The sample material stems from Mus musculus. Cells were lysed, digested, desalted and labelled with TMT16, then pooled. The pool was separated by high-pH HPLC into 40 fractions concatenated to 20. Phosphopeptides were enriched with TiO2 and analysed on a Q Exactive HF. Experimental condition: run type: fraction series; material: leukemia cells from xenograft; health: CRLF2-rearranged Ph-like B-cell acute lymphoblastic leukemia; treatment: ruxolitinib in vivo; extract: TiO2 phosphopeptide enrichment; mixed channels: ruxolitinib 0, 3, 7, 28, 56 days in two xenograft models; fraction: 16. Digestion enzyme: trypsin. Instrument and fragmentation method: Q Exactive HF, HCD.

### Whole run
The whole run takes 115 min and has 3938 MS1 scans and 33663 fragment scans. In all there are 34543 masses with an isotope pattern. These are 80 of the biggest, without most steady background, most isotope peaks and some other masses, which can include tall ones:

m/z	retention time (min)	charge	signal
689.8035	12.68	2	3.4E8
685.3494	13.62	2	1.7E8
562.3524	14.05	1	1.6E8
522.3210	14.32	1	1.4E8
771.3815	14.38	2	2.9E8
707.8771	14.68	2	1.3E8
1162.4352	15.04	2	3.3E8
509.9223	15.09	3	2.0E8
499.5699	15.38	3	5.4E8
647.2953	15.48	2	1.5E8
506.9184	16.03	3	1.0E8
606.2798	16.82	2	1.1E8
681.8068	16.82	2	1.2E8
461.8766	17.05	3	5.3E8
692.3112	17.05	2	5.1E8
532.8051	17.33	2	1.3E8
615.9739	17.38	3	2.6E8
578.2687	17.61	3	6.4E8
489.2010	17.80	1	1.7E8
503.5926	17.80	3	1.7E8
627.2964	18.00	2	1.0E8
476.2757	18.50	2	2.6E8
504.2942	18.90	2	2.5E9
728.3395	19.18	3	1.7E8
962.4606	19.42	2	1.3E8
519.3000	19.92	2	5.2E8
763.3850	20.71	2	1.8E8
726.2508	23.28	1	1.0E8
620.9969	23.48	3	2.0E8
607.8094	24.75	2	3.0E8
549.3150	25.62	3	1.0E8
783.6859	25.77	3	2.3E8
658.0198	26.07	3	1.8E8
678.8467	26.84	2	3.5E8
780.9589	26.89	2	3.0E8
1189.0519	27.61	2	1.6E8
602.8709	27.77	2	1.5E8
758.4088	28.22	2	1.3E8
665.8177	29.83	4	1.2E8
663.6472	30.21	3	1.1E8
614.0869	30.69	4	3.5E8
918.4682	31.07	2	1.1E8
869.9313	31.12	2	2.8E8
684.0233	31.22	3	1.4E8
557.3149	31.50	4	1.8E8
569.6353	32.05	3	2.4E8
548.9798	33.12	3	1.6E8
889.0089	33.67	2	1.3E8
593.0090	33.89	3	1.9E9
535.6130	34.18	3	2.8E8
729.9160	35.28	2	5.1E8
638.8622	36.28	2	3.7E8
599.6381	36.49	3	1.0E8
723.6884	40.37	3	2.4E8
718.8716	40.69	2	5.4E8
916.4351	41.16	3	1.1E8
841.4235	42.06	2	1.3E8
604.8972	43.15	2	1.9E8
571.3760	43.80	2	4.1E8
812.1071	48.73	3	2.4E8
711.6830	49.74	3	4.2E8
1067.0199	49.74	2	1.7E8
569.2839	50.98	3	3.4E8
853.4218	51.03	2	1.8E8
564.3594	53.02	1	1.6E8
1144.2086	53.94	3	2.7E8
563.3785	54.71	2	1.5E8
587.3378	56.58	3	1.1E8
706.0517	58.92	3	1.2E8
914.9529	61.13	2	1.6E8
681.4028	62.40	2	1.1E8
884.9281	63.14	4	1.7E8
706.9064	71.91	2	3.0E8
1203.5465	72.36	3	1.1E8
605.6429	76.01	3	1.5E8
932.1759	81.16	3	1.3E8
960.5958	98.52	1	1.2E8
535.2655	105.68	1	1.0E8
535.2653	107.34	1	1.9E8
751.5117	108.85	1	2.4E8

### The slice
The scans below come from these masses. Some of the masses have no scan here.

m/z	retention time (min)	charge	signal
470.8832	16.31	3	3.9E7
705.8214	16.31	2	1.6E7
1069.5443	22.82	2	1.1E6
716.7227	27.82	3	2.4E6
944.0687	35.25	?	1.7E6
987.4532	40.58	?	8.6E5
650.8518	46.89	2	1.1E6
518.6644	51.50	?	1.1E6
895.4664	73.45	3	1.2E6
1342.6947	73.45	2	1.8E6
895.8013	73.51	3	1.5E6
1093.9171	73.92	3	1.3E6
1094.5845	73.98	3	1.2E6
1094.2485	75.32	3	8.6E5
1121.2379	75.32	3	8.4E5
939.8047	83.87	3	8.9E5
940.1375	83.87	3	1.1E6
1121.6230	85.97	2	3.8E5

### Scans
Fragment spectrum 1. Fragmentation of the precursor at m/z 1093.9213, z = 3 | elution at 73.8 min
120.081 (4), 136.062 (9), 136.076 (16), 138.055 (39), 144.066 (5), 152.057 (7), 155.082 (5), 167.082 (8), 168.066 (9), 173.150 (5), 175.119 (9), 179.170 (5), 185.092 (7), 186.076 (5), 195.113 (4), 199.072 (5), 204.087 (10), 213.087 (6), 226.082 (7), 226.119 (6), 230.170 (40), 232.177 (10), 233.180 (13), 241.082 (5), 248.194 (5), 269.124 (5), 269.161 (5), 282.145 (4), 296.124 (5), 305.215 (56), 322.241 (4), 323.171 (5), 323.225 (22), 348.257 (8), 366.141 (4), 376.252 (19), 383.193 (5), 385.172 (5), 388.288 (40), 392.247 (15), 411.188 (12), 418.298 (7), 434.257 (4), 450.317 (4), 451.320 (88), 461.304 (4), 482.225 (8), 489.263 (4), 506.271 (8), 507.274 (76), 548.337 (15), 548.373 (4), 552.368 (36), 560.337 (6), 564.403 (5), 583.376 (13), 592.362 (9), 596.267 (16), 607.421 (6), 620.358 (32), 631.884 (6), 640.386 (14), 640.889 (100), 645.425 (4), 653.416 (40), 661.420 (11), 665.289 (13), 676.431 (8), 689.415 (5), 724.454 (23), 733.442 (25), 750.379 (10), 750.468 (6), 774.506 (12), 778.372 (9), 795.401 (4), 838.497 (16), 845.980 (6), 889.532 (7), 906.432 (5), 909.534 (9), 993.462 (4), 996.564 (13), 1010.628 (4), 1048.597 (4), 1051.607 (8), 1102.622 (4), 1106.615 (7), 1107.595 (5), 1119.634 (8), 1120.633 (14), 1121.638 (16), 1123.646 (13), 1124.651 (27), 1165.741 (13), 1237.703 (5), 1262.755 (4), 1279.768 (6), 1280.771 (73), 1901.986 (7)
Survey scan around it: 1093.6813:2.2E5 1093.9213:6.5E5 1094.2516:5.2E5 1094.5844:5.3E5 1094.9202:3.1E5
Explained peaks: 640.889 b6 2+; 451.320 y1; 507.274 b2; 1280.771 b6; 305.215 whole tag; 653.416 y3; 552.368 y2; 620.358 b3; 733.442 b4; 724.454 y4; 838.497 y5; 596.267 PPSEAN internal; 392.247 b1; 548.337 K(tmtpro)D internal; 583.376 b5 2+; 1165.741 b5; 996.564 y7; 774.506 DILK(tmtpro) internal; 411.188 PPSE internal; 661.420 LK(tmtpro)D internal; 909.534 y6; 592.362 a3; 167.082 PS-H2O internal; 482.225 PPSEA internal; 1106.615 y8-H2O; 1901.986 y16-H3PO4; 185.092 PS internal; 845.980 b10 2+; 631.884 b6-H2O 2+; 213.087 DP internal; 1107.595 y8-NH3; 689.415 b7 2+; 1237.703 y9; 385.172 PSEA internal; 795.401 y12 2+; 195.113 PP internal; 1262.755 b6-H2O; 282.145 PPS internal; 489.263 b2-H2O
Putative peptide: (tmtpro)-SDILK(tmtpro)DPPSEANS(ph)IQSANATTK(tmtpro), probability 0.90; alternatively (tmtpro)-SDILK(tmtpro)DPPS(ph)EANSIQSANATTK(tmtpro), probability 0.10

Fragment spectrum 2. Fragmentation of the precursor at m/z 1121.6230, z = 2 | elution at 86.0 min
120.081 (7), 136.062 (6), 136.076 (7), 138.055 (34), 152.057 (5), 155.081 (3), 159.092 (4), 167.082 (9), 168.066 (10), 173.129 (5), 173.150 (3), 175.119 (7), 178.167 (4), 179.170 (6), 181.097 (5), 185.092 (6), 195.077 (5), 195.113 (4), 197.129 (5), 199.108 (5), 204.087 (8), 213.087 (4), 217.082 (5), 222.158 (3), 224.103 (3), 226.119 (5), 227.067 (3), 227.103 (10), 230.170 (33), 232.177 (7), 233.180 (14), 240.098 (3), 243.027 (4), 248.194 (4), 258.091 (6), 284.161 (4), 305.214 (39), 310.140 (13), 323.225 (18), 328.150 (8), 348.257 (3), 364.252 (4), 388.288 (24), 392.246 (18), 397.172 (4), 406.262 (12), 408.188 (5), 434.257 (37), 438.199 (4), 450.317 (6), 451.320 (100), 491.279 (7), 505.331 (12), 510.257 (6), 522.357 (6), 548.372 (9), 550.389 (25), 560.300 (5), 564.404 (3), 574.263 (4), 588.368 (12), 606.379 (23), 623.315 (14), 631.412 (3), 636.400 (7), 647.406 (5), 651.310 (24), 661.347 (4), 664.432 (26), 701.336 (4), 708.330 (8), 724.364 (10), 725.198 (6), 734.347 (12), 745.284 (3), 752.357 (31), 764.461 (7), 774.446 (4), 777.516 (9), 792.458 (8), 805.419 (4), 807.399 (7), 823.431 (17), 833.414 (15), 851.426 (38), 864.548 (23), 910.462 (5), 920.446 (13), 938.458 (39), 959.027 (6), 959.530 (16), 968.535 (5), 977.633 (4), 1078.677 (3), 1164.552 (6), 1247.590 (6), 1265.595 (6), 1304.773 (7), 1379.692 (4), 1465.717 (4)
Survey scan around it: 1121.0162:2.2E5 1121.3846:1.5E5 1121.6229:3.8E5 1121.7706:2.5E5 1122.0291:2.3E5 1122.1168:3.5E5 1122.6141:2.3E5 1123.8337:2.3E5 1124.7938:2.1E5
Explained peaks: 451.320 y1; 938.458 b6; 305.214 whole tag; 851.426 b5; 434.257 b1; 752.357 b4; 664.432 y3; 550.389 y2; 651.310 b3; 864.548 y5; 823.431 a5; 833.414 b5-H2O; 623.315 a3; 920.446 b6-H2O; 310.140 PET-H2O internal; 406.262 a1; 734.347 b4-H2O; 724.364 a4; 227.103 PE internal; 167.082 SP-H2O internal; 777.516 y4; 328.150 PET internal; 1304.773 y9; 491.279 b2; 1164.552 b8; 1265.595 b9; 185.092 SP internal; 1247.590 b9-H2O; 910.462 a6; 199.108 PE-CO internal; 647.406 y3-NH3; 977.633 y6; 1465.717 b11; 284.161 VSP internal; 1078.677 y7
Putative peptide: (tmtpro)-EGC(cam)TVSPETISLNVK(tmtpro), probability 0.99

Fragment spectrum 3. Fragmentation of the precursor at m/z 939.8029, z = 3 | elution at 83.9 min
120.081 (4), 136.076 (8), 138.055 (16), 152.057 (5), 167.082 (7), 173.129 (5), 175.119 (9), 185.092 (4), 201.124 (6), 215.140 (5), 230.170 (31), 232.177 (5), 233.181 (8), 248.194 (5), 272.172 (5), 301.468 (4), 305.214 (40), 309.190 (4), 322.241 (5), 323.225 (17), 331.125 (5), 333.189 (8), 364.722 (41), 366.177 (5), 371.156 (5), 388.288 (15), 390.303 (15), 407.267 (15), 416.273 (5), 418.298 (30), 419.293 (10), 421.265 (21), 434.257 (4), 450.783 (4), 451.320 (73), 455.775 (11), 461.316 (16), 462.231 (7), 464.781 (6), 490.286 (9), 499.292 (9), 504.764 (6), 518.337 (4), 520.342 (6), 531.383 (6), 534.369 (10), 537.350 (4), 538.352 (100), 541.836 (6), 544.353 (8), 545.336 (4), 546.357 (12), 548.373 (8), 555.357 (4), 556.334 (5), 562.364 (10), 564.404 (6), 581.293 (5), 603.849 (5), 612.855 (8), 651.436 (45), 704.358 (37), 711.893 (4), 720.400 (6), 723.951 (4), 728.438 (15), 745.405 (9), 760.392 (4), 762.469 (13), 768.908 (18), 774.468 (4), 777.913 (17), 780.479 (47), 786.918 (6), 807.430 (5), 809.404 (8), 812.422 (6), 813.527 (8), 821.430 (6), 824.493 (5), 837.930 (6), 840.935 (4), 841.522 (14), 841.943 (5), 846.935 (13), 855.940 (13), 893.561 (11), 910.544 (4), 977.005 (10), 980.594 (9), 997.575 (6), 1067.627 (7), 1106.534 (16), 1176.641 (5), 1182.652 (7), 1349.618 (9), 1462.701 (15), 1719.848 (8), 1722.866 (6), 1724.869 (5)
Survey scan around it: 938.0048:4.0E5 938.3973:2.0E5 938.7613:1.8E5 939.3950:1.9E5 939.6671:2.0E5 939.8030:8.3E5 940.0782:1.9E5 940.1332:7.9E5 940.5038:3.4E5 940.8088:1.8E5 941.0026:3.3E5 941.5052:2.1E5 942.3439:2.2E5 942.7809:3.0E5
Explained peaks: 538.352 y2; 451.320 y1; 780.479 y4; 651.436 y3; 364.722 b4-H3PO4 2+; 305.214 whole tag; 421.265 b5-H3PO4 2+; 461.316 b1; 728.438 b4-H3PO4; 841.522 b5-H3PO4; 762.469 y4-H2O; 893.561 y5; 534.369 a2; 562.364 b2; 980.594 y6; 544.353 b2-H2O; 1182.652 y8; 1067.627 y7; 504.764 b6-H3PO4 2+; 520.342 y2-H2O; 201.124 SL internal; 331.125 SQD internal; 173.129 SL-CO internal; 545.336 b2-NH3
Putative peptide: (tmtpro)-RTPS(ph)LS(ph)SLNSQDSSIEISK(tmtpro), probability 0.35; alternatively (tmtpro)-RTPS(ph)LSSLNS(ph)QDSSIEISK(tmtpro), probability 0.30; alternatively (tmtpro)-RTPS(ph)LSS(ph)LNSQDSSIEISK(tmtpro), probability 0.30
Probably co-isolated: (tmtpro)-ILGADTSVDLEETGR, charge 2, m/z 940.50; its peaks: 175.119 y1; 333.189 y3; 462.231 y4; 531.383 b2; 704.358 y6; 774.468 b5; 1106.534 y10; 1176.641 b9; 1349.618 y13; 1462.701 y14

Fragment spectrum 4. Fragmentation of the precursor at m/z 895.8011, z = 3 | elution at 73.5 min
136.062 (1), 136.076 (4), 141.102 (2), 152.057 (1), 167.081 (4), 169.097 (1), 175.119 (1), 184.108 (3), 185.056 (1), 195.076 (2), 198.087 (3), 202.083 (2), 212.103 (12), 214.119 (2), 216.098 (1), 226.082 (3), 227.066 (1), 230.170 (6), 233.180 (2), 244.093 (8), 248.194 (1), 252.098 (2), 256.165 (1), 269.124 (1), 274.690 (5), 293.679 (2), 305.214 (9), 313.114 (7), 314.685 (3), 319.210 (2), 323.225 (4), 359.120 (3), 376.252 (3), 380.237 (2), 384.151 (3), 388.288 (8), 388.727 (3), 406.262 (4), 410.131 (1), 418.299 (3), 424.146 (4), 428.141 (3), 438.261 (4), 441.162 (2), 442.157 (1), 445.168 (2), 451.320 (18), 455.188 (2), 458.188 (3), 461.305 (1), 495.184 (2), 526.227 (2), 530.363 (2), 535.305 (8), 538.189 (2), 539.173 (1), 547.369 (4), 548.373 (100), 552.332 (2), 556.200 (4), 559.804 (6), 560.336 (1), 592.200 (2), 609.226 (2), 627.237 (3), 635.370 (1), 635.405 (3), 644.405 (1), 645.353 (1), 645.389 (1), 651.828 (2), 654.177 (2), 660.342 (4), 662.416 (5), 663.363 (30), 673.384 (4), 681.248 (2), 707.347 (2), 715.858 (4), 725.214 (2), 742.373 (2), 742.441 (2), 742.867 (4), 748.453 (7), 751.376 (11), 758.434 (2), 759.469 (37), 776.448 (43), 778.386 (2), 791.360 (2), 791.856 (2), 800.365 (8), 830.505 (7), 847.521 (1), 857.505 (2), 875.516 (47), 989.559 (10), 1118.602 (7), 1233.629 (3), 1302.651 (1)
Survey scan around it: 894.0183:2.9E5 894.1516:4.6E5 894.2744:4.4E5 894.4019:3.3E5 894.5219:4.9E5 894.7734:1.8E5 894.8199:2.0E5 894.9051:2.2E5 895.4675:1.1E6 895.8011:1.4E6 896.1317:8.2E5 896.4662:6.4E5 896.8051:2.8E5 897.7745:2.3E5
Explained peaks: 548.373 y2; 875.516 b5; 776.448 b4; 759.469 y4; 663.363 b3; 451.320 y1; 212.103 PN internal; 989.559 b6; 305.214 whole tag; 244.093 NE internal; 535.305 b2; 830.505 y5; 1118.602 b7; 748.453 a4; 274.690 y2 2+; 662.416 y3; 406.262 b1; 359.120 NED internal; 1233.629 b8; 226.082 NE-H2O internal; 184.108 PN-CO internal; 458.188 VNED internal; 857.505 b5-H2O; 214.119 VN internal; 380.237 y4 2+; 530.363 y2-H2O; 141.102 AP-CO internal; 742.441 y4-NH3; 758.434 b4-H2O; 847.521 a5; 645.389 y3-NH3; 256.165 AAL internal; 169.097 AP internal; 1302.651 b9-H3PO4; 635.370 a3; 645.353 b3-H2O; 216.098 NE-CO internal; 644.405 y3-H2O
Putative peptide: (tmtpro)-TEQIVNEDS(ph)QAAALAPNPK(tmtpro) picked at isotope +1, probability 0.99

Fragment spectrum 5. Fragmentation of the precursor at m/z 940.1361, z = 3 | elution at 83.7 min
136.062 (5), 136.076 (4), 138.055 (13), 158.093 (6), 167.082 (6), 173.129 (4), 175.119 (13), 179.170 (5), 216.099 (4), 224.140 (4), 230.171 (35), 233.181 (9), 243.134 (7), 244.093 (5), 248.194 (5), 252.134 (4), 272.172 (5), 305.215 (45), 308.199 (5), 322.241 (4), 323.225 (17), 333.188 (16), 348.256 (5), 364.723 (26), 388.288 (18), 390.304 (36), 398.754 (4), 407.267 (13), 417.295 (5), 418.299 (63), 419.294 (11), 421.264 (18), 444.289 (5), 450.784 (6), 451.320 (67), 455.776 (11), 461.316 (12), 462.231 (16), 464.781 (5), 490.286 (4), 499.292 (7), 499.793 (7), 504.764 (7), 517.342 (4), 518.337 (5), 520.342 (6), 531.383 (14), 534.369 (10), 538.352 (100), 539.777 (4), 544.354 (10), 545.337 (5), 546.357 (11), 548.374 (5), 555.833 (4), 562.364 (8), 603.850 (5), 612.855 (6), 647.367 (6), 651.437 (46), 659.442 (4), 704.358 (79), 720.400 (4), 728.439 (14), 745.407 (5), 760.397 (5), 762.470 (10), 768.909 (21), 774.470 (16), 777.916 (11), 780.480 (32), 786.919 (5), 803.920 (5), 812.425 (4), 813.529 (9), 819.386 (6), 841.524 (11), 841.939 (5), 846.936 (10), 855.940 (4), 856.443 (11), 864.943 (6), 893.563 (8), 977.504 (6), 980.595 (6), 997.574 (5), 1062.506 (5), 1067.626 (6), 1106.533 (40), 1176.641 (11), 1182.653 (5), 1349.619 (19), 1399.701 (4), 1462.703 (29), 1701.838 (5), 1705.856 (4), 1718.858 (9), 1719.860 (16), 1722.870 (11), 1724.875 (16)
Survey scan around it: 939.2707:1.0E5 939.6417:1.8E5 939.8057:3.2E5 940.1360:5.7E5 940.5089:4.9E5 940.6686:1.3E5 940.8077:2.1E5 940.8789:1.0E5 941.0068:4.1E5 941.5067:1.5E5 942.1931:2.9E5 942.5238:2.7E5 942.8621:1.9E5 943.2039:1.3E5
Explained peaks: 538.352 y2; 451.320 y1; 651.437 y3; 305.215 whole tag; 780.480 y4; 364.723 b4-H3PO4 2+; 421.264 b5-H3PO4 2+; 728.439 b4-H3PO4; 461.316 b1; 841.524 b5-H3PO4; 762.470 y4-H2O; 534.369 a2; 544.354 b2-H2O; 562.364 b2; 893.563 y5; 504.764 b6-H3PO4 2+; 520.342 y2-H2O; 1067.626 y7; 980.595 y6; 1182.653 y8; 545.337 b2-NH3
Putative peptide: (tmtpro)-RTPS(ph)LS(ph)SLNSQDSSIEISK(tmtpro) picked at isotope +1, probability 0.40; alternatively (tmtpro)-RTPS(ph)LSS(ph)LNSQDSSIEISK(tmtpro) picked at isotope +1, probability 0.30; alternatively (tmtpro)-RTPS(ph)LSSLNS(ph)QDSSIEISK(tmtpro) picked at isotope +1, probability 0.25

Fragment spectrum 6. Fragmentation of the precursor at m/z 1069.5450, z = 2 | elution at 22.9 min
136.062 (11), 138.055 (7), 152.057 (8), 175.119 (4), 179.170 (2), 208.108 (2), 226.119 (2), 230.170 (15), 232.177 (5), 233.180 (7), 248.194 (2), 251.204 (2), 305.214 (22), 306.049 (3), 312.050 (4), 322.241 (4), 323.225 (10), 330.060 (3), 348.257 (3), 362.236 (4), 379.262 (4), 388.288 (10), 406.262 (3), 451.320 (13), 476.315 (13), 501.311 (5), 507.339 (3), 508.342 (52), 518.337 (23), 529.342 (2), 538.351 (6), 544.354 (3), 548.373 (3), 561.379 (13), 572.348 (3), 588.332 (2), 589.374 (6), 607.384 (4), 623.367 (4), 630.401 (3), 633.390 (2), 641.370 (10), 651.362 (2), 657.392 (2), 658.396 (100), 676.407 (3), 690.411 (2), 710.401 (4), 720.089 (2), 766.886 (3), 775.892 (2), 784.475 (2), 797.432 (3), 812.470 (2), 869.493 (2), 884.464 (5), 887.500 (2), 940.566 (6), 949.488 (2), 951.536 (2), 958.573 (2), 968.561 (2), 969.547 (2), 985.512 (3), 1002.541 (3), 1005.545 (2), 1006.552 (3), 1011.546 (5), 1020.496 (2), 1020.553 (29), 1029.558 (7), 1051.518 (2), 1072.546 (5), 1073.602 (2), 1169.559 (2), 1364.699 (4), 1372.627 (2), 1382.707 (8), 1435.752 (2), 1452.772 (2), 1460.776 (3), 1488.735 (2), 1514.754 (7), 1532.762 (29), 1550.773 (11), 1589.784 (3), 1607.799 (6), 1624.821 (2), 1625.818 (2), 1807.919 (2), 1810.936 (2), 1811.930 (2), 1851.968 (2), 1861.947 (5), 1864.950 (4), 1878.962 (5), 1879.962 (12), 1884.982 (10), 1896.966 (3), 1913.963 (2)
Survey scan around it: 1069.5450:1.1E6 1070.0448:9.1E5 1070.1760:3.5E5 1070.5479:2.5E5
Explained peaks: 658.396 b4-H3PO4; 508.342 y2; 1020.553 precursor-H3PO4 2+; 1532.762 b14-H3PO4; 518.337 b2; 305.214 whole tag; 451.320 y1; 561.379 a3; 1382.707 y12; 589.374 b3; 1072.546 y8; 884.464 y6; 501.311 b2-NH3; 623.367 y3; 362.236 b1; 710.401 y4; 1364.699 y12-H2O; 797.432 y5; 572.348 b3-NH3; 1589.784 b15-H3PO4; 985.512 y7; 766.886 b14-H3PO4 2+; 968.561 b8-H3PO4; 869.493 b7-H3PO4; 812.470 b6-H3PO4
Putative peptide: (tmtpro)-GRAS(ph)PGGVSTSSSDGK(tmtpro), probability 0.95

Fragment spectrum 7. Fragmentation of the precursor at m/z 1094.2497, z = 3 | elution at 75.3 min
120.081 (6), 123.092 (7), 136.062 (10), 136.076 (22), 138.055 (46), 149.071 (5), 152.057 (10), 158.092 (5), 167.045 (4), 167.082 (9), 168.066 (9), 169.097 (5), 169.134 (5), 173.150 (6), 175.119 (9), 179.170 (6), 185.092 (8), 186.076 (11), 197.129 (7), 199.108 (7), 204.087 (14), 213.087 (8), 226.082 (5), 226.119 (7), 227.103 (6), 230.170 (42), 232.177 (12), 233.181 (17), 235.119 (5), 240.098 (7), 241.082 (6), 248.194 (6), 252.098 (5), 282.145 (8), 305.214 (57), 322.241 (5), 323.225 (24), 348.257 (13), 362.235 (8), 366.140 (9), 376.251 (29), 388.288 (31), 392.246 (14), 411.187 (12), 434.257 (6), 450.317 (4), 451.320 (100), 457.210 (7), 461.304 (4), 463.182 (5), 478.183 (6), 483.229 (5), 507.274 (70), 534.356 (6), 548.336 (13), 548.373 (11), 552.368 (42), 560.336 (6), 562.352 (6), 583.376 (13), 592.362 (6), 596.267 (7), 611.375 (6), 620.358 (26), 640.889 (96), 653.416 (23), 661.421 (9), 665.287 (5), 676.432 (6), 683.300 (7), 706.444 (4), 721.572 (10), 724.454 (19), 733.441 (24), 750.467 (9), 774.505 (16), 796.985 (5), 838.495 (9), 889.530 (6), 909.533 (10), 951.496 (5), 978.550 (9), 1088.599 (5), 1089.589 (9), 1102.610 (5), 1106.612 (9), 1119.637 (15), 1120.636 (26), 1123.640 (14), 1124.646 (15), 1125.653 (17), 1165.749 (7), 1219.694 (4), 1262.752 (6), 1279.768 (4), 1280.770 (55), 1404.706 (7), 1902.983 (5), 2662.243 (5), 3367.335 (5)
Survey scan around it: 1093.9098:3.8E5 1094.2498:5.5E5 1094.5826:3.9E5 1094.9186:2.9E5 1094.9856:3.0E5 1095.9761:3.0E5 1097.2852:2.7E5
Explained peaks: 451.320 y1; 640.889 b6 2+; 507.274 b2; 305.214 whole tag; 1280.770 b6; 552.368 y2; 620.358 b3; 733.441 b4; 653.416 y3; 724.454 y4; 774.505 DILK(tmtpro) internal; 392.246 b1; 548.336 K(tmtpro)D internal; 583.376 b5 2+; 411.187 PPSE internal; 909.533 y6; 838.495 y5; 167.082 PS-H2O internal; 1106.612 y8-H3PO4; 661.421 LK(tmtpro)D internal; 978.550 y7-H3PO4; 185.092 PS internal; 213.087 DP internal; 282.145 PPS internal; 596.267 PPSEAN internal; 1165.749 b5; 1404.706 y10; 1262.752 b6-H2O; 592.362 a3; 534.356 y2-H2O; 951.496 y16-H3PO4 2+; 1102.610 b15 2+; 706.444 y4-H2O; 1219.694 y9-H3PO4
Putative peptide: (tmtpro)-SDILK(tmtpro)DPPSEANSIQS(ph)ANATTK(tmtpro) picked at isotope +1, probability 0.98

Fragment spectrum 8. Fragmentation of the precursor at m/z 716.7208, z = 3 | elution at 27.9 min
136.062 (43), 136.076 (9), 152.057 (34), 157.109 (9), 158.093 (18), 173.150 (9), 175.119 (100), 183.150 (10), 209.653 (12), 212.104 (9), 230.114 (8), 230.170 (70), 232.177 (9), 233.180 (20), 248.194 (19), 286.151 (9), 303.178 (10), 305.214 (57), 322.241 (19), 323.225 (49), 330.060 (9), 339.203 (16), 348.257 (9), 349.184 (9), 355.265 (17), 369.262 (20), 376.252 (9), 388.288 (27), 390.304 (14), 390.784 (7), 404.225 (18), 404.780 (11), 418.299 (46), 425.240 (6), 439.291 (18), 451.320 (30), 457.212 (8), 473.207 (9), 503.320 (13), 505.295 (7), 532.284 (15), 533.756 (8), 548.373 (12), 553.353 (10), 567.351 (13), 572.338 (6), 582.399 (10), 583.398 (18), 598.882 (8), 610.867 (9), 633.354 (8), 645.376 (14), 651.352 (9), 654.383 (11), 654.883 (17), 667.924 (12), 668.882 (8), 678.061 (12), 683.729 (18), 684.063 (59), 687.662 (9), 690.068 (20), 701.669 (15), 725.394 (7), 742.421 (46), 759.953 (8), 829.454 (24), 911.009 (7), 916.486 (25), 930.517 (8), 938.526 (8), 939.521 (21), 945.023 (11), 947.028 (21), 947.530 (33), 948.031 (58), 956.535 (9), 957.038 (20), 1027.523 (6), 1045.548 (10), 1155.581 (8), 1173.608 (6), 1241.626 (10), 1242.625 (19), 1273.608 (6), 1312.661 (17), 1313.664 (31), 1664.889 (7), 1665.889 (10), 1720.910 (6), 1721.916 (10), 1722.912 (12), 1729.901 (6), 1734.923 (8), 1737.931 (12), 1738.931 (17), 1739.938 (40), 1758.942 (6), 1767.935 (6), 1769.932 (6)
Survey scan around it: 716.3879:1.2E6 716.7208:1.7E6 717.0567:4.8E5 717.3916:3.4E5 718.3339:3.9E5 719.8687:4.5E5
Explained peaks: 175.119 y1; 684.063 precursor-H3PO4 3+ M+1; 305.214 whole tag; 742.421 y6; 1313.664 y12-H3PO4 M+1; 916.486 y8; 829.454 y7; 369.262 b1 2+; 1242.625 y11-H3PO4 M+1; 683.729 precursor-H3PO4 3+; 404.225 y3; 158.093 y1-NH3; 439.291 b3-H3PO4 2+; 1312.661 y12-H3PO4; 654.883 b7-H3PO4 2+ M+1; 339.203 PIQ internal; 532.284 y4; 567.351 b5-H3PO4 2+; 503.320 b4-H3PO4 2+; 404.780 b2 2+; 654.383 b7-H3PO4 2+; 1241.626 y11-H3PO4; 303.178 y2; 286.151 y2-NH3; 157.109 y1-H2O; 610.867 b6-H3PO4 2+; 1155.581 y10-NH3; 725.394 y6-NH3; 1027.523 y9-NH3
Putative peptide: (tmtpro)-K(tmtpro)AS(ph)QQSSPIQTQR picked at isotope +1, probability 0.99

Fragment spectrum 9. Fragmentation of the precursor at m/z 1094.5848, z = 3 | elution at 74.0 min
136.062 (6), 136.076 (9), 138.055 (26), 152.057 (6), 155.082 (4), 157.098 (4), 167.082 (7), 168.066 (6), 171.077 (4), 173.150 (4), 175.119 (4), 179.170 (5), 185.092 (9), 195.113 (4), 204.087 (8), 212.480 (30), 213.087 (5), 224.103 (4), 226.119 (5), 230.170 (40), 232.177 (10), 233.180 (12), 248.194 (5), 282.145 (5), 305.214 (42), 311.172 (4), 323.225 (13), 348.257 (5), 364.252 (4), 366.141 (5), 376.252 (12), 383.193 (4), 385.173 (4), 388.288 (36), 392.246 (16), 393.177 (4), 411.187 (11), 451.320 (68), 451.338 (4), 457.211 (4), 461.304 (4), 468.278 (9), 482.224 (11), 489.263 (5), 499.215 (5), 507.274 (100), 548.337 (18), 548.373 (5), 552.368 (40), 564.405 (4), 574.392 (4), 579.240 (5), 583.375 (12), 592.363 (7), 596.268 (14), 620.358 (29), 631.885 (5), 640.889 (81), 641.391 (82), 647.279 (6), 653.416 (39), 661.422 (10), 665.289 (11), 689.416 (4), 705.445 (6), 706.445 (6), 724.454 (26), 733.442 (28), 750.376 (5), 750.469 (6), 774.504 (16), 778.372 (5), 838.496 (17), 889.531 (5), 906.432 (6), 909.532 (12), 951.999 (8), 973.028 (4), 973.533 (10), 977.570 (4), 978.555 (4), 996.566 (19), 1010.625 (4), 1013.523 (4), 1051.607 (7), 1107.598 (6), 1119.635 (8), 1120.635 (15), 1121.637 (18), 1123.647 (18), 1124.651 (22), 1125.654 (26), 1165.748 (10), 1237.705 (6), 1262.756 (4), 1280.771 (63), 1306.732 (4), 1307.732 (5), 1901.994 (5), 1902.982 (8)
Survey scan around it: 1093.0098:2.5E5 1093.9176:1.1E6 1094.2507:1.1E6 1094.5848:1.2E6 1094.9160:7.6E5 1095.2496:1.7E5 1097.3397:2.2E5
Explained peaks: 507.274 b2; 641.391 b6 2+ M+1; 640.889 b6 2+; 451.320 y1; 1280.771 b6; 305.214 whole tag; 552.368 y2; 653.416 y3; 620.358 b3; 733.442 b4; 724.454 y4; 996.566 y7; 548.337 K(tmtpro)D internal; 838.496 y5; 774.504 DILK(tmtpro) internal; 392.246 b1; 596.268 PPSEAN internal; 583.375 b5 2+; 909.532 y6; 482.224 PPSEA internal; 411.187 PPSE internal; 661.422 LK(tmtpro)D internal; 973.533 b13-H3PO4 2+ M+1; 1165.748 b5; 185.092 PS internal; 1902.982 y16-H3PO4 M+1; 167.082 PS-H2O internal; 592.363 a3; 706.445 y4-H2O; 1107.598 y8-NH3; 705.445 a4; 1237.705 y9; 1901.994 y16-H3PO4; 213.087 DP internal; 489.263 b2-H2O; 499.215 PSEAN internal; 282.145 PPS internal; 1307.732 y10-H3PO4 M+1; 631.885 b6-H2O 2+; 978.555 y7-H2O; 973.028 b13-H3PO4 2+; 1306.732 y10-H3PO4; 1262.756 b6-H2O; 689.416 b7 2+; 195.113 PP internal; 364.252 a1; 385.173 PSEA internal; 157.098 PS-CO internal
Putative peptide: (tmtpro)-SDILK(tmtpro)DPPSEANS(ph)IQSANATTK(tmtpro) picked at isotope +2, probability 0.70; alternatively (tmtpro)-SDILK(tmtpro)DPPS(ph)EANSIQSANATTK(tmtpro) picked at isotope +2, probability 0.25

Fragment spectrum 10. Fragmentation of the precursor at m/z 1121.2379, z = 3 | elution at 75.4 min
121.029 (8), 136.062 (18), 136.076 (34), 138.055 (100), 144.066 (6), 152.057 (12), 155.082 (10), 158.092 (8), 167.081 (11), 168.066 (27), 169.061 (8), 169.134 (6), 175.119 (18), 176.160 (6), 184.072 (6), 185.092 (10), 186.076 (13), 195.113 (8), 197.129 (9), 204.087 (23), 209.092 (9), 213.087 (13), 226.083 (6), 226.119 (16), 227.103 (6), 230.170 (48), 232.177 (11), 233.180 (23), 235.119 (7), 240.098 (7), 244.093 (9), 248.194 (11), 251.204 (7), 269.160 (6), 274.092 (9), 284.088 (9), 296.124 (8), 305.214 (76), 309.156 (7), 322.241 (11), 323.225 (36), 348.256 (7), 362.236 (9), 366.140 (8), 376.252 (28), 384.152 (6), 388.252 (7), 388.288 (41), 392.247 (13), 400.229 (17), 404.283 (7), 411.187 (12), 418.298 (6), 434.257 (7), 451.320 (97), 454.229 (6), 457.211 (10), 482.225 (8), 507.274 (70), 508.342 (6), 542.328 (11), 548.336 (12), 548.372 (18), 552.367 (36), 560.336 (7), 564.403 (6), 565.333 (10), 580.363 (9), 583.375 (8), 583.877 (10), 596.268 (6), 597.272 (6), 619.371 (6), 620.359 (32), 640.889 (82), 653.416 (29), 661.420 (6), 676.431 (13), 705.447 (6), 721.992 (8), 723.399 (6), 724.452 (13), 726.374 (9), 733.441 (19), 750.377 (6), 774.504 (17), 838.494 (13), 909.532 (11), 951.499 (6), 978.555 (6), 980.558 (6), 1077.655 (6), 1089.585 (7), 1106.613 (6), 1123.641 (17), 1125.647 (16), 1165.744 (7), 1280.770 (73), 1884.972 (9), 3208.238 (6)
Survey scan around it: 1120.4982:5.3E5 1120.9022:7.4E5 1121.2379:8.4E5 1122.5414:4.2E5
Explained peaks: 451.320 y1; 640.889 b6 2+; 305.214 whole tag; 1280.770 b6; 507.274 b2; 552.367 y2; 620.359 b3; 653.416 y3; 733.441 b4; 774.504 DILK(tmtpro) internal; 838.494 y5; 724.452 y4; 392.247 b1; 411.187 PPSE internal; 909.532 y6; 583.877 b5 2+ M+1; 482.225 PPSEA internal; 583.375 b5 2+; 1165.744 b5; 1106.613 y8-H3PO4; 978.555 y7-H3PO4; 705.447 a4; 597.272 PPSEAN internal M+1; 661.420 LK(tmtpro)D internal; 596.268 PPSEAN internal
Putative peptide: (tmtpro)-SDILK(tmtpro)DPPSEANS(ph)IQS(ph)ANATTK(tmtpro) picked at isotope +2, probability 0.55; alternatively (tmtpro)-SDILK(tmtpro)DPPS(ph)EANSIQS(ph)ANATTK(tmtpro) picked at isotope +2, probability 0.35; alternatively (tmtpro)-SDILK(tmtpro)DPPS(ph)EAN(deam)SIQS(ph)ANATTK(tmtpro) picked at isotope +1, probability 0.05

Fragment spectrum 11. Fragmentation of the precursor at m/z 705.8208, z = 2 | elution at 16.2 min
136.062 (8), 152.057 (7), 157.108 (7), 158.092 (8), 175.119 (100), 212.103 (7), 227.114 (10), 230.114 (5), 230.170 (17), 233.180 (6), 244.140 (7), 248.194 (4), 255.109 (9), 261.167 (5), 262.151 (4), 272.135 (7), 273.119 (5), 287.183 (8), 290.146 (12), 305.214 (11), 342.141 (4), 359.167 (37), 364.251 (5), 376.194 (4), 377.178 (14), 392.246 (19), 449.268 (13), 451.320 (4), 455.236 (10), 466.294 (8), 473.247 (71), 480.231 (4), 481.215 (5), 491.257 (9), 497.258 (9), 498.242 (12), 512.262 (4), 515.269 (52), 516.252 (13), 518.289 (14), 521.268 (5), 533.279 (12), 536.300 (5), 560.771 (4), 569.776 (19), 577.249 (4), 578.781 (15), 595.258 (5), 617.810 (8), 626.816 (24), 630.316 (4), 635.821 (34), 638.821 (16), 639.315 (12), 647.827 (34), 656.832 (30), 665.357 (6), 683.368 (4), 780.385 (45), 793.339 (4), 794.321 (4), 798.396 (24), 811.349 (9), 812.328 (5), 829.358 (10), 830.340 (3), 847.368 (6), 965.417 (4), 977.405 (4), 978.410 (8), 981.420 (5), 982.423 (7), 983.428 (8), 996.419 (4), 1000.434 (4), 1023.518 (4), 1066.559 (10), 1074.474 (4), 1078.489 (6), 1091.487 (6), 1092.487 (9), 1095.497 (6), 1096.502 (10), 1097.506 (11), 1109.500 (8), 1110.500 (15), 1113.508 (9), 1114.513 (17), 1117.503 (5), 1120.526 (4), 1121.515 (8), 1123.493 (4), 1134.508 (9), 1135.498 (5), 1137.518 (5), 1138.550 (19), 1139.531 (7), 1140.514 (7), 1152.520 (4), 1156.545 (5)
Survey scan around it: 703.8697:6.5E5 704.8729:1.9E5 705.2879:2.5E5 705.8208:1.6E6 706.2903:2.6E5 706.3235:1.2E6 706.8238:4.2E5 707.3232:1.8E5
Explained peaks: 175.119 y1; 515.269 y4-H3PO4; 780.385 b5-H2O; 656.832 precursor-H3PO4 2+; 798.396 b5; 1138.550 b8-H3PO4; 569.776 b8-H3PO4 2+; 392.246 b1; 518.289 b3-H2O; 449.268 b2; 290.146 y2; 305.214 whole tag; 158.092 y1-NH3; 157.108 y1-H2O; 272.135 y2-H2O; 665.357 b4-H2O; 536.300 b3; 273.119 y2-NH3; 364.251 a1; 512.262 b7-H3PO4 2+; 1023.518 b7-H3PO4; 683.368 b4
Putative peptide: (tmtpro)-SGSFDS(ph)RDR, probability 0.99

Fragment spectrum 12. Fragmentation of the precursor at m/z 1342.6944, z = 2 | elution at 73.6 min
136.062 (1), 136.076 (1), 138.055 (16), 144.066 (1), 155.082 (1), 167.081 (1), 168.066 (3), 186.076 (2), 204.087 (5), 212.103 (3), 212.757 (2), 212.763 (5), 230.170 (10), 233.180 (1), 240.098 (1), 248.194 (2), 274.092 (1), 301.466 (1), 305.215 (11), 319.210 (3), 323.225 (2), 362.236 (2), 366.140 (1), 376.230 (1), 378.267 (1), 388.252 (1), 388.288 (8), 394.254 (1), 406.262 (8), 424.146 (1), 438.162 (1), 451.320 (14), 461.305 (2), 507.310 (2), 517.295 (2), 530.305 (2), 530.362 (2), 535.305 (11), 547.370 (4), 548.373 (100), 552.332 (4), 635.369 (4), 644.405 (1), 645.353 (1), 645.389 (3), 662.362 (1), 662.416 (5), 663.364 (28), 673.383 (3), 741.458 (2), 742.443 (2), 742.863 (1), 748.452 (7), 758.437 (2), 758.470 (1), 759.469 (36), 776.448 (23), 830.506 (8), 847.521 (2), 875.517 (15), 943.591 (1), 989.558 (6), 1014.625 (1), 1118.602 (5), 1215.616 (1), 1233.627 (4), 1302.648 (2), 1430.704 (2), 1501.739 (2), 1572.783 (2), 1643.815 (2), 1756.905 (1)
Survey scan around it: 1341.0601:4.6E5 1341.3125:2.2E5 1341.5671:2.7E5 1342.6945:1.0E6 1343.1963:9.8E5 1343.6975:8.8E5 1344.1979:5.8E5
Explained peaks: 548.373 y2; 759.469 y4; 663.364 b3; 776.448 b4; 875.517 b5; 451.320 y1; 535.305 b2; 305.215 whole tag; 830.506 y5; 406.262 b1; 748.452 a4; 989.558 b6; 1118.602 b7; 662.416 y3; 635.369 a3; 1233.627 b8; 212.103 PN internal; 645.389 y3-NH3; 1572.783 b12-H3PO4; 758.437 b4-H2O; 1302.648 b9-H3PO4; 1430.704 b10-H3PO4; 742.443 y4-NH3; 847.521 a5; 530.362 y2-H2O; 507.310 a2; 741.458 y4-H2O; 1501.739 b11-H3PO4; 517.295 b2-H2O; 1643.815 b13-H3PO4; 645.353 b3-H2O; 1215.616 b8-H2O; 378.267 a1; 644.405 y3-H2O; 1756.905 b14-H3PO4; 1014.625 y7; 943.591 y6
Putative peptide: (tmtpro)-TEQIVNEDS(ph)QAAALAPNPK(tmtpro), probability 0.99

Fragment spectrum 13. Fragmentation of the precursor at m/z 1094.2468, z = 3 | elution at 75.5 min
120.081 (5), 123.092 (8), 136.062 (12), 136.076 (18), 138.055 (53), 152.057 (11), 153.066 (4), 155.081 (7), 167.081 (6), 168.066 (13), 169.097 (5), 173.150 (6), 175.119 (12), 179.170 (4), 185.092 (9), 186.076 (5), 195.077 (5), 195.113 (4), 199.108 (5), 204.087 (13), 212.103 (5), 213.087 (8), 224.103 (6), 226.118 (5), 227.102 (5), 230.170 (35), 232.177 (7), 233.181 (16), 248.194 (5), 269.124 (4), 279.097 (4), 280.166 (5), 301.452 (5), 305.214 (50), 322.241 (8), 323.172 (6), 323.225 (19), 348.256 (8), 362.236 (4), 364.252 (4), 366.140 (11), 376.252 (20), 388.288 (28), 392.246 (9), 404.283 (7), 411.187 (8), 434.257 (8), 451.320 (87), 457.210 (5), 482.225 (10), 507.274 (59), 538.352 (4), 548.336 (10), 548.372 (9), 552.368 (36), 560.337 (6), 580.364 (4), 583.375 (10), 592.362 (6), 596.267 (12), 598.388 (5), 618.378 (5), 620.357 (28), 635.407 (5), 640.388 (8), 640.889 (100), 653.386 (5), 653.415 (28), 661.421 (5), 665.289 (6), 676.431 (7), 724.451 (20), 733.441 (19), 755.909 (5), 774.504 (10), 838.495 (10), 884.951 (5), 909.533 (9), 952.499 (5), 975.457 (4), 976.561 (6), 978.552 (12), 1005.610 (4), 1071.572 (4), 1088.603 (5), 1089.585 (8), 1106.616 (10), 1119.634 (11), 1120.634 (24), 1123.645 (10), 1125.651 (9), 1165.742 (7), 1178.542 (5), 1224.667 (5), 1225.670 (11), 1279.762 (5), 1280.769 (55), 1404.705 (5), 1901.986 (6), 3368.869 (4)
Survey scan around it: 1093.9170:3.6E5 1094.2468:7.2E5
Explained peaks: 640.889 b6 2+; 451.320 y1; 507.274 b2; 1280.769 b6; 305.214 whole tag; 552.368 y2; 620.357 b3; 653.415 y3; 724.451 y4; 733.441 b4; 978.552 y7-H3PO4; 596.267 PPSEAN internal; 774.504 DILK(tmtpro) internal; 1106.616 y8-H3PO4; 838.495 y5; 482.225 PPSEA internal; 583.375 b5 2+; 548.336 K(tmtpro)D internal; 909.533 y6; 392.246 b1; 185.092 PS internal; 411.187 PPSE internal; 213.087 DP internal; 1165.742 b5; 1901.986 y16-H3PO4; 592.362 a3; 167.081 PS-H2O internal; 635.407 y3-H2O; 1404.705 y10; 661.421 LK(tmtpro)D internal; 364.252 a1; 195.113 PP internal
Putative peptide: (tmtpro)-SDILK(tmtpro)DPPSEANSIQS(ph)ANATTK(tmtpro) picked at isotope +1, probability 0.75; alternatively (tmtpro)-SDILK(tmtpro)DPPSEAN(deam)SIQS(ph)ANATTK(tmtpro), probability 0.20

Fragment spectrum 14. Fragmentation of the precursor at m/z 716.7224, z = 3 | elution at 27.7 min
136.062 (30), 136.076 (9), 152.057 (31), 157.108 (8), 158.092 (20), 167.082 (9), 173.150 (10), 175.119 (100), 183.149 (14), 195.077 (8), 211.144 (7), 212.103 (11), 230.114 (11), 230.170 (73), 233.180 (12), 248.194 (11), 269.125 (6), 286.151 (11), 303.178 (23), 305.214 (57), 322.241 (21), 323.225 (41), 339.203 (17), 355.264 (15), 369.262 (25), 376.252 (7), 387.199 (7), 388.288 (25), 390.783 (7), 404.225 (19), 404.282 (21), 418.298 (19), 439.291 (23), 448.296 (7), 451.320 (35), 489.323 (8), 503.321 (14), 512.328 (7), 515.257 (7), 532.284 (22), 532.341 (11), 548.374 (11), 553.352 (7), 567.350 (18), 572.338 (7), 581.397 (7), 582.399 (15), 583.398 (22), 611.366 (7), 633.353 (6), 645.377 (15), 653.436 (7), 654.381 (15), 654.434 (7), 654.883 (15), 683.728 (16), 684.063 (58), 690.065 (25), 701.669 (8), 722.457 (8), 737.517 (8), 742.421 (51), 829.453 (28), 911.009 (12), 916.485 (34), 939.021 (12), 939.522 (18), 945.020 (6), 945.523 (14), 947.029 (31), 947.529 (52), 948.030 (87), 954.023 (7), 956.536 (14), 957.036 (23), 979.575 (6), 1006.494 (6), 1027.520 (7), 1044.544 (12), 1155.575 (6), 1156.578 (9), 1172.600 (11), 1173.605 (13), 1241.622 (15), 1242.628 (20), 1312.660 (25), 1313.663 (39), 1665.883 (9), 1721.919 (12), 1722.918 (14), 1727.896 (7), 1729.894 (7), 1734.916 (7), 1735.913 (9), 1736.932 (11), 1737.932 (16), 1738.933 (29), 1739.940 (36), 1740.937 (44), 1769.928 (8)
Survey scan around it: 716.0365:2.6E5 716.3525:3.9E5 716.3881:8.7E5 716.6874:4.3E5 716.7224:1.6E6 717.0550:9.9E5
Explained peaks: 175.119 y1; 684.063 precursor-H3PO4 3+ M+1; 305.214 whole tag; 742.421 y6; 1313.663 y12-H3PO4 M+1; 916.485 y8; 829.453 y7; 369.262 b1 2+; 1312.660 y12-H3PO4; 439.291 b3-H3PO4 2+; 303.178 y2; 532.284 y4; 1242.628 y11-H3PO4 M+1; 158.092 y1-NH3; 404.225 y3; 567.350 b5-H3PO4 2+; 339.203 PIQ internal; 683.728 precursor-H3PO4 3+; 654.883 b7-H3PO4 2+ M+1; 1241.622 y11-H3PO4; 654.381 b7-H3PO4 2+; 503.321 b4-H3PO4 2+; 1173.605 y10 M+1; 1044.544 y9; 286.151 y2-NH3; 1172.600 y10; 1156.578 y10-NH3 M+1; 157.108 y1-H2O; 737.517 b1; 387.199 y3-NH3; 515.257 y4-NH3; 1027.520 y9-NH3; 1155.575 y10-NH3
Putative peptide: (tmtpro)-K(tmtpro)AS(ph)QQSSPIQTQR picked at isotope +1, probability 0.99

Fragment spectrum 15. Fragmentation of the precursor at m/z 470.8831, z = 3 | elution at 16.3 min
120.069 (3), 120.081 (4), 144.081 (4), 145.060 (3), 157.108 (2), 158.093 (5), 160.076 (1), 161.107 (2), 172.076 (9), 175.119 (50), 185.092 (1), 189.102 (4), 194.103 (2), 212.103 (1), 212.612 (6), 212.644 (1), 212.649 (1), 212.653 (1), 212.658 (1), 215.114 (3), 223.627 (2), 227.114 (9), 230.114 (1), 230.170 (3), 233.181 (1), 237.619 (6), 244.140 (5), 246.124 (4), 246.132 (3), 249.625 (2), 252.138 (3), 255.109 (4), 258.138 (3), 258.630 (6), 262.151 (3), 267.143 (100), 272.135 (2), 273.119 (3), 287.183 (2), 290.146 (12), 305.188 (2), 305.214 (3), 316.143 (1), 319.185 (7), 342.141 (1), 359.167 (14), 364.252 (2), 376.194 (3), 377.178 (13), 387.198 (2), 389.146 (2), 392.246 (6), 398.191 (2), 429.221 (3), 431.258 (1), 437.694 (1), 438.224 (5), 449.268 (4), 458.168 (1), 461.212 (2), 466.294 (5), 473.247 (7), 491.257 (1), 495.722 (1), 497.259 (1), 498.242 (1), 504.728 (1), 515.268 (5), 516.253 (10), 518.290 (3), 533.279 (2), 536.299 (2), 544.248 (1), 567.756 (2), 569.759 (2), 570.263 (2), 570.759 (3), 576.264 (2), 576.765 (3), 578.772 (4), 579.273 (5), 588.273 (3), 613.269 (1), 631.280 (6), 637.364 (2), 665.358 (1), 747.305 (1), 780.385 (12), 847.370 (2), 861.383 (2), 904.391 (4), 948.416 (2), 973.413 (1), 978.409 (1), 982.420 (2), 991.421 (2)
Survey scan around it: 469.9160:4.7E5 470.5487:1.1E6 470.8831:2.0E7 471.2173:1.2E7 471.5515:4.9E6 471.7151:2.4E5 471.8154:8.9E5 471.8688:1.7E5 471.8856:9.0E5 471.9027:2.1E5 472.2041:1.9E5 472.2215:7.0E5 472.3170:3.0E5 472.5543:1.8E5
The same neutral mass as scan 11, at another charge and at about the same time. A modification may sit on another residue here, which would move the fragments between the two sites. Recurring here: scan 11's b1, b2, y1 and y2.
Explained peaks: 267.143 y4 2+; 175.119 y1; 359.167 DSR internal; 780.385 b5-H3PO4; 290.146 y2; 516.253 y4-NH3; 392.246 b1; 631.280 y5-NH3; 258.630 y4-NH3 2+; 438.224 precursor-H3PO4 3+; 244.140 SR internal; 158.093 y1-NH3; 515.268 y4-H2O; 120.081 F immonium; 449.268 b2; 518.290 b3-H3PO4; 273.119 y2-NH3; 429.221 y3-NH3; 305.214 whole tag; 258.138 y4-H2O 2+; 215.114 y3-NH3 2+; 588.273 a3; 533.279 y4; 272.135 y2-H2O; 364.252 a1; 223.627 y3 2+; 157.108 y1-H2O; 461.212 y8-H3PO4 2+; 398.191 y6 2+; 665.358 b4-H3PO4; 431.258 b2-H2O; 316.143 y5-NH3 2+
Putative peptide: (tmtpro)-SGS(ph)FDSRDR, probability 0.99

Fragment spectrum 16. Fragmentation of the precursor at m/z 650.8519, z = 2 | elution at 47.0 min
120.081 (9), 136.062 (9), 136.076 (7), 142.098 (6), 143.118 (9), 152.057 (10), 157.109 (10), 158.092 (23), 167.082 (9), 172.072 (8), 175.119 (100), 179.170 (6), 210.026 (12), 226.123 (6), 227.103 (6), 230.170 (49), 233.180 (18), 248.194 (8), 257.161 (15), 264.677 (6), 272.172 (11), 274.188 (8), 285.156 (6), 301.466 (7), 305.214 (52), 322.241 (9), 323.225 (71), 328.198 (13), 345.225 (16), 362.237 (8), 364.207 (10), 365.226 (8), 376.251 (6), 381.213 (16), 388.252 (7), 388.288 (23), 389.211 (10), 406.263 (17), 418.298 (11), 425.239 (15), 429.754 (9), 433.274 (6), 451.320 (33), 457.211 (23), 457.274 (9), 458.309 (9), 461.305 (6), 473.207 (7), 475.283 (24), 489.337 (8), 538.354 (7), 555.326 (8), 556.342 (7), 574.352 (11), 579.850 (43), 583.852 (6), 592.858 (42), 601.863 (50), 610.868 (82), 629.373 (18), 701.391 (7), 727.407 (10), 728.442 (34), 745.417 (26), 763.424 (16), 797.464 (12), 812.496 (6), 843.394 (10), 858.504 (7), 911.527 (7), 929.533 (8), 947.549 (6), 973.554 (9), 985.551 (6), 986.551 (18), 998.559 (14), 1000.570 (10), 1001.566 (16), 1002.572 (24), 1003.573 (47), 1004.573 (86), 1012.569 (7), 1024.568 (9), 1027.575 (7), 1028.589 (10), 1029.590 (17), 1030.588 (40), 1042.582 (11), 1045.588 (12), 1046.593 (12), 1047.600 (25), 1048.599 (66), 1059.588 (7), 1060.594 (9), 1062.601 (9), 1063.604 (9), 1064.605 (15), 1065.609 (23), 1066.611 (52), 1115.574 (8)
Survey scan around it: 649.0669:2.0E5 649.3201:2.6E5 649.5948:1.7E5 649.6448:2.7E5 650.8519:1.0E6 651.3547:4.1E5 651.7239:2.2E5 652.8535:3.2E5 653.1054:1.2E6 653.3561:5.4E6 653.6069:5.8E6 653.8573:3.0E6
Explained peaks: 175.119 y1; 305.214 whole tag; 601.863 precursor-H3PO4 2+; 728.442 y7; 745.417 b5-H3PO4; 475.283 b2-H3PO4; 158.092 y1-NH3; 629.373 y6; 406.263 b1; 345.225 y3; 257.161 y2-NH3; 328.198 y3-NH3; 797.464 y8-H3PO4; 574.352 b3-H3PO4; 843.394 b5; 157.109 y1-H2O; 458.309 y4; 929.533 b7-H3PO4; 274.188 y2; 555.326 y5-NH3; 858.504 b6-H3PO4; 285.156 GNI internal
Putative peptide: (tmtpro)-TS(ph)VGNIAVR, probability 0.99

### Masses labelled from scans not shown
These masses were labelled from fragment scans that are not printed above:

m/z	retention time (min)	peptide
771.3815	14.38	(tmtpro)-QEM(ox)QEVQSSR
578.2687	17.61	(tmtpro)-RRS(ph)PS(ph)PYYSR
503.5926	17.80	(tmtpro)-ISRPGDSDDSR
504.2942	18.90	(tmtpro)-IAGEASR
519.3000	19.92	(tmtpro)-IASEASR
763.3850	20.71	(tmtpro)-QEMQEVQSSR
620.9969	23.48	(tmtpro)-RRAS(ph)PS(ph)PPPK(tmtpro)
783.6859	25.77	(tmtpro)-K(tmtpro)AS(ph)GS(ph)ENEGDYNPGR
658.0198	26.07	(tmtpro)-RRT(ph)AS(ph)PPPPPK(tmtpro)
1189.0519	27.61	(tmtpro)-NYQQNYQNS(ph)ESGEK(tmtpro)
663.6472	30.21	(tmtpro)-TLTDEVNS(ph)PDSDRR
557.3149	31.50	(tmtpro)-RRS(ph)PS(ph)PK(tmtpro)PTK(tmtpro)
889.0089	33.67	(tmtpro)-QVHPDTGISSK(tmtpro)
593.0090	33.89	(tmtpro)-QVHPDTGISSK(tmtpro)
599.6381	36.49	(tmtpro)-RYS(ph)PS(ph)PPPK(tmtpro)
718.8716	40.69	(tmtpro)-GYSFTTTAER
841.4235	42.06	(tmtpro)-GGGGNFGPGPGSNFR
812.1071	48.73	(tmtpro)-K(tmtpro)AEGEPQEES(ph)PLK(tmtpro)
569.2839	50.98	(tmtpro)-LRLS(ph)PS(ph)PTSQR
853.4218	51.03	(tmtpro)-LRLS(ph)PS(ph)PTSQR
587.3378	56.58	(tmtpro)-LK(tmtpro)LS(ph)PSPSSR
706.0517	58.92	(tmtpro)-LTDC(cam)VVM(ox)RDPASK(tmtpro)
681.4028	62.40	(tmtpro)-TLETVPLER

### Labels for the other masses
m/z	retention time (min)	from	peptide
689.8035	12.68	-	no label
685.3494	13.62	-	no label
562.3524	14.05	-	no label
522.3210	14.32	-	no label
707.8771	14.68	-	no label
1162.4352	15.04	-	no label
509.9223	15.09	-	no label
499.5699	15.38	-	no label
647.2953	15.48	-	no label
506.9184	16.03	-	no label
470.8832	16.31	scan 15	(tmtpro)-SGS(ph)FDSRDR
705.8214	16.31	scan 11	(tmtpro)-SGSFDS(ph)RDR
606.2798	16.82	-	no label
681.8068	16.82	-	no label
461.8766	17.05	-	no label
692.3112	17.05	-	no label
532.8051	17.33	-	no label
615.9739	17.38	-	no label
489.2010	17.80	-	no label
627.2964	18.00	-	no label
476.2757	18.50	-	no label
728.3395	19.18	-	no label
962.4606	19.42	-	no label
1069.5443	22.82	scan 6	(tmtpro)-GRAS(ph)PGGVSTSSSDGK(tmtpro)
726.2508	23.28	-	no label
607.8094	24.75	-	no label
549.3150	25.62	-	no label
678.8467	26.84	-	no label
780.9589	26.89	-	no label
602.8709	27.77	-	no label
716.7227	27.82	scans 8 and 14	(tmtpro)-K(tmtpro)AS(ph)QQSSPIQTQR picked at isotope +1
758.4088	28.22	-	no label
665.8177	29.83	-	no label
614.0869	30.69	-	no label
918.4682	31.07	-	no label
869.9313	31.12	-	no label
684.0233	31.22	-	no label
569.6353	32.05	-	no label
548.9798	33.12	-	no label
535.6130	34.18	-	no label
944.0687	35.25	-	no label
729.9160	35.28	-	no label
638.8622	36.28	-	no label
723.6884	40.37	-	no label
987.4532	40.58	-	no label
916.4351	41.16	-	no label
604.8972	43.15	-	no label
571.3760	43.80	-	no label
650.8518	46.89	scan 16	(tmtpro)-TS(ph)VGNIAVR
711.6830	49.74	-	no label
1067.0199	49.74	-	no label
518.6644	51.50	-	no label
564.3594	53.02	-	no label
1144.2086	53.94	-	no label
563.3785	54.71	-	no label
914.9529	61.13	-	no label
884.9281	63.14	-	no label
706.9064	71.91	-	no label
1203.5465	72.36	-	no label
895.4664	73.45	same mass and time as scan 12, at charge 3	(tmtpro)-TEQIVNEDS(ph)QAAALAPNPK(tmtpro)
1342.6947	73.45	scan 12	(tmtpro)-TEQIVNEDS(ph)QAAALAPNPK(tmtpro)
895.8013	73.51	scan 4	(tmtpro)-TEQIVNEDS(ph)QAAALAPNPK(tmtpro) picked at isotope +1
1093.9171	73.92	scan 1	(tmtpro)-SDILK(tmtpro)DPPSEANS(ph)IQSANATTK(tmtpro) (site uncertain)
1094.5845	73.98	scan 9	(tmtpro)-SDILK(tmtpro)DPPSEANS(ph)IQSANATTK(tmtpro) picked at isotope +2 (site uncertain)
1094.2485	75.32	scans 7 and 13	(tmtpro)-SDILK(tmtpro)DPPSEANSIQS(ph)ANATTK(tmtpro) picked at isotope +1
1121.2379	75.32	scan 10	(tmtpro)-SDILK(tmtpro)DPPSEANS(ph)IQS(ph)ANATTK(tmtpro) picked at isotope +2 (modification uncertain)
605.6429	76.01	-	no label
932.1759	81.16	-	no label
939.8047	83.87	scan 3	(tmtpro)-RTPS(ph)LS(ph)SLNSQDSSIEISK(tmtpro) (site uncertain)
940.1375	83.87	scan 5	(tmtpro)-RTPS(ph)LS(ph)SLNSQDSSIEISK(tmtpro) picked at isotope +1 (site uncertain)
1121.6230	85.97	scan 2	(tmtpro)-EGC(cam)TVSPETISLNVK(tmtpro)
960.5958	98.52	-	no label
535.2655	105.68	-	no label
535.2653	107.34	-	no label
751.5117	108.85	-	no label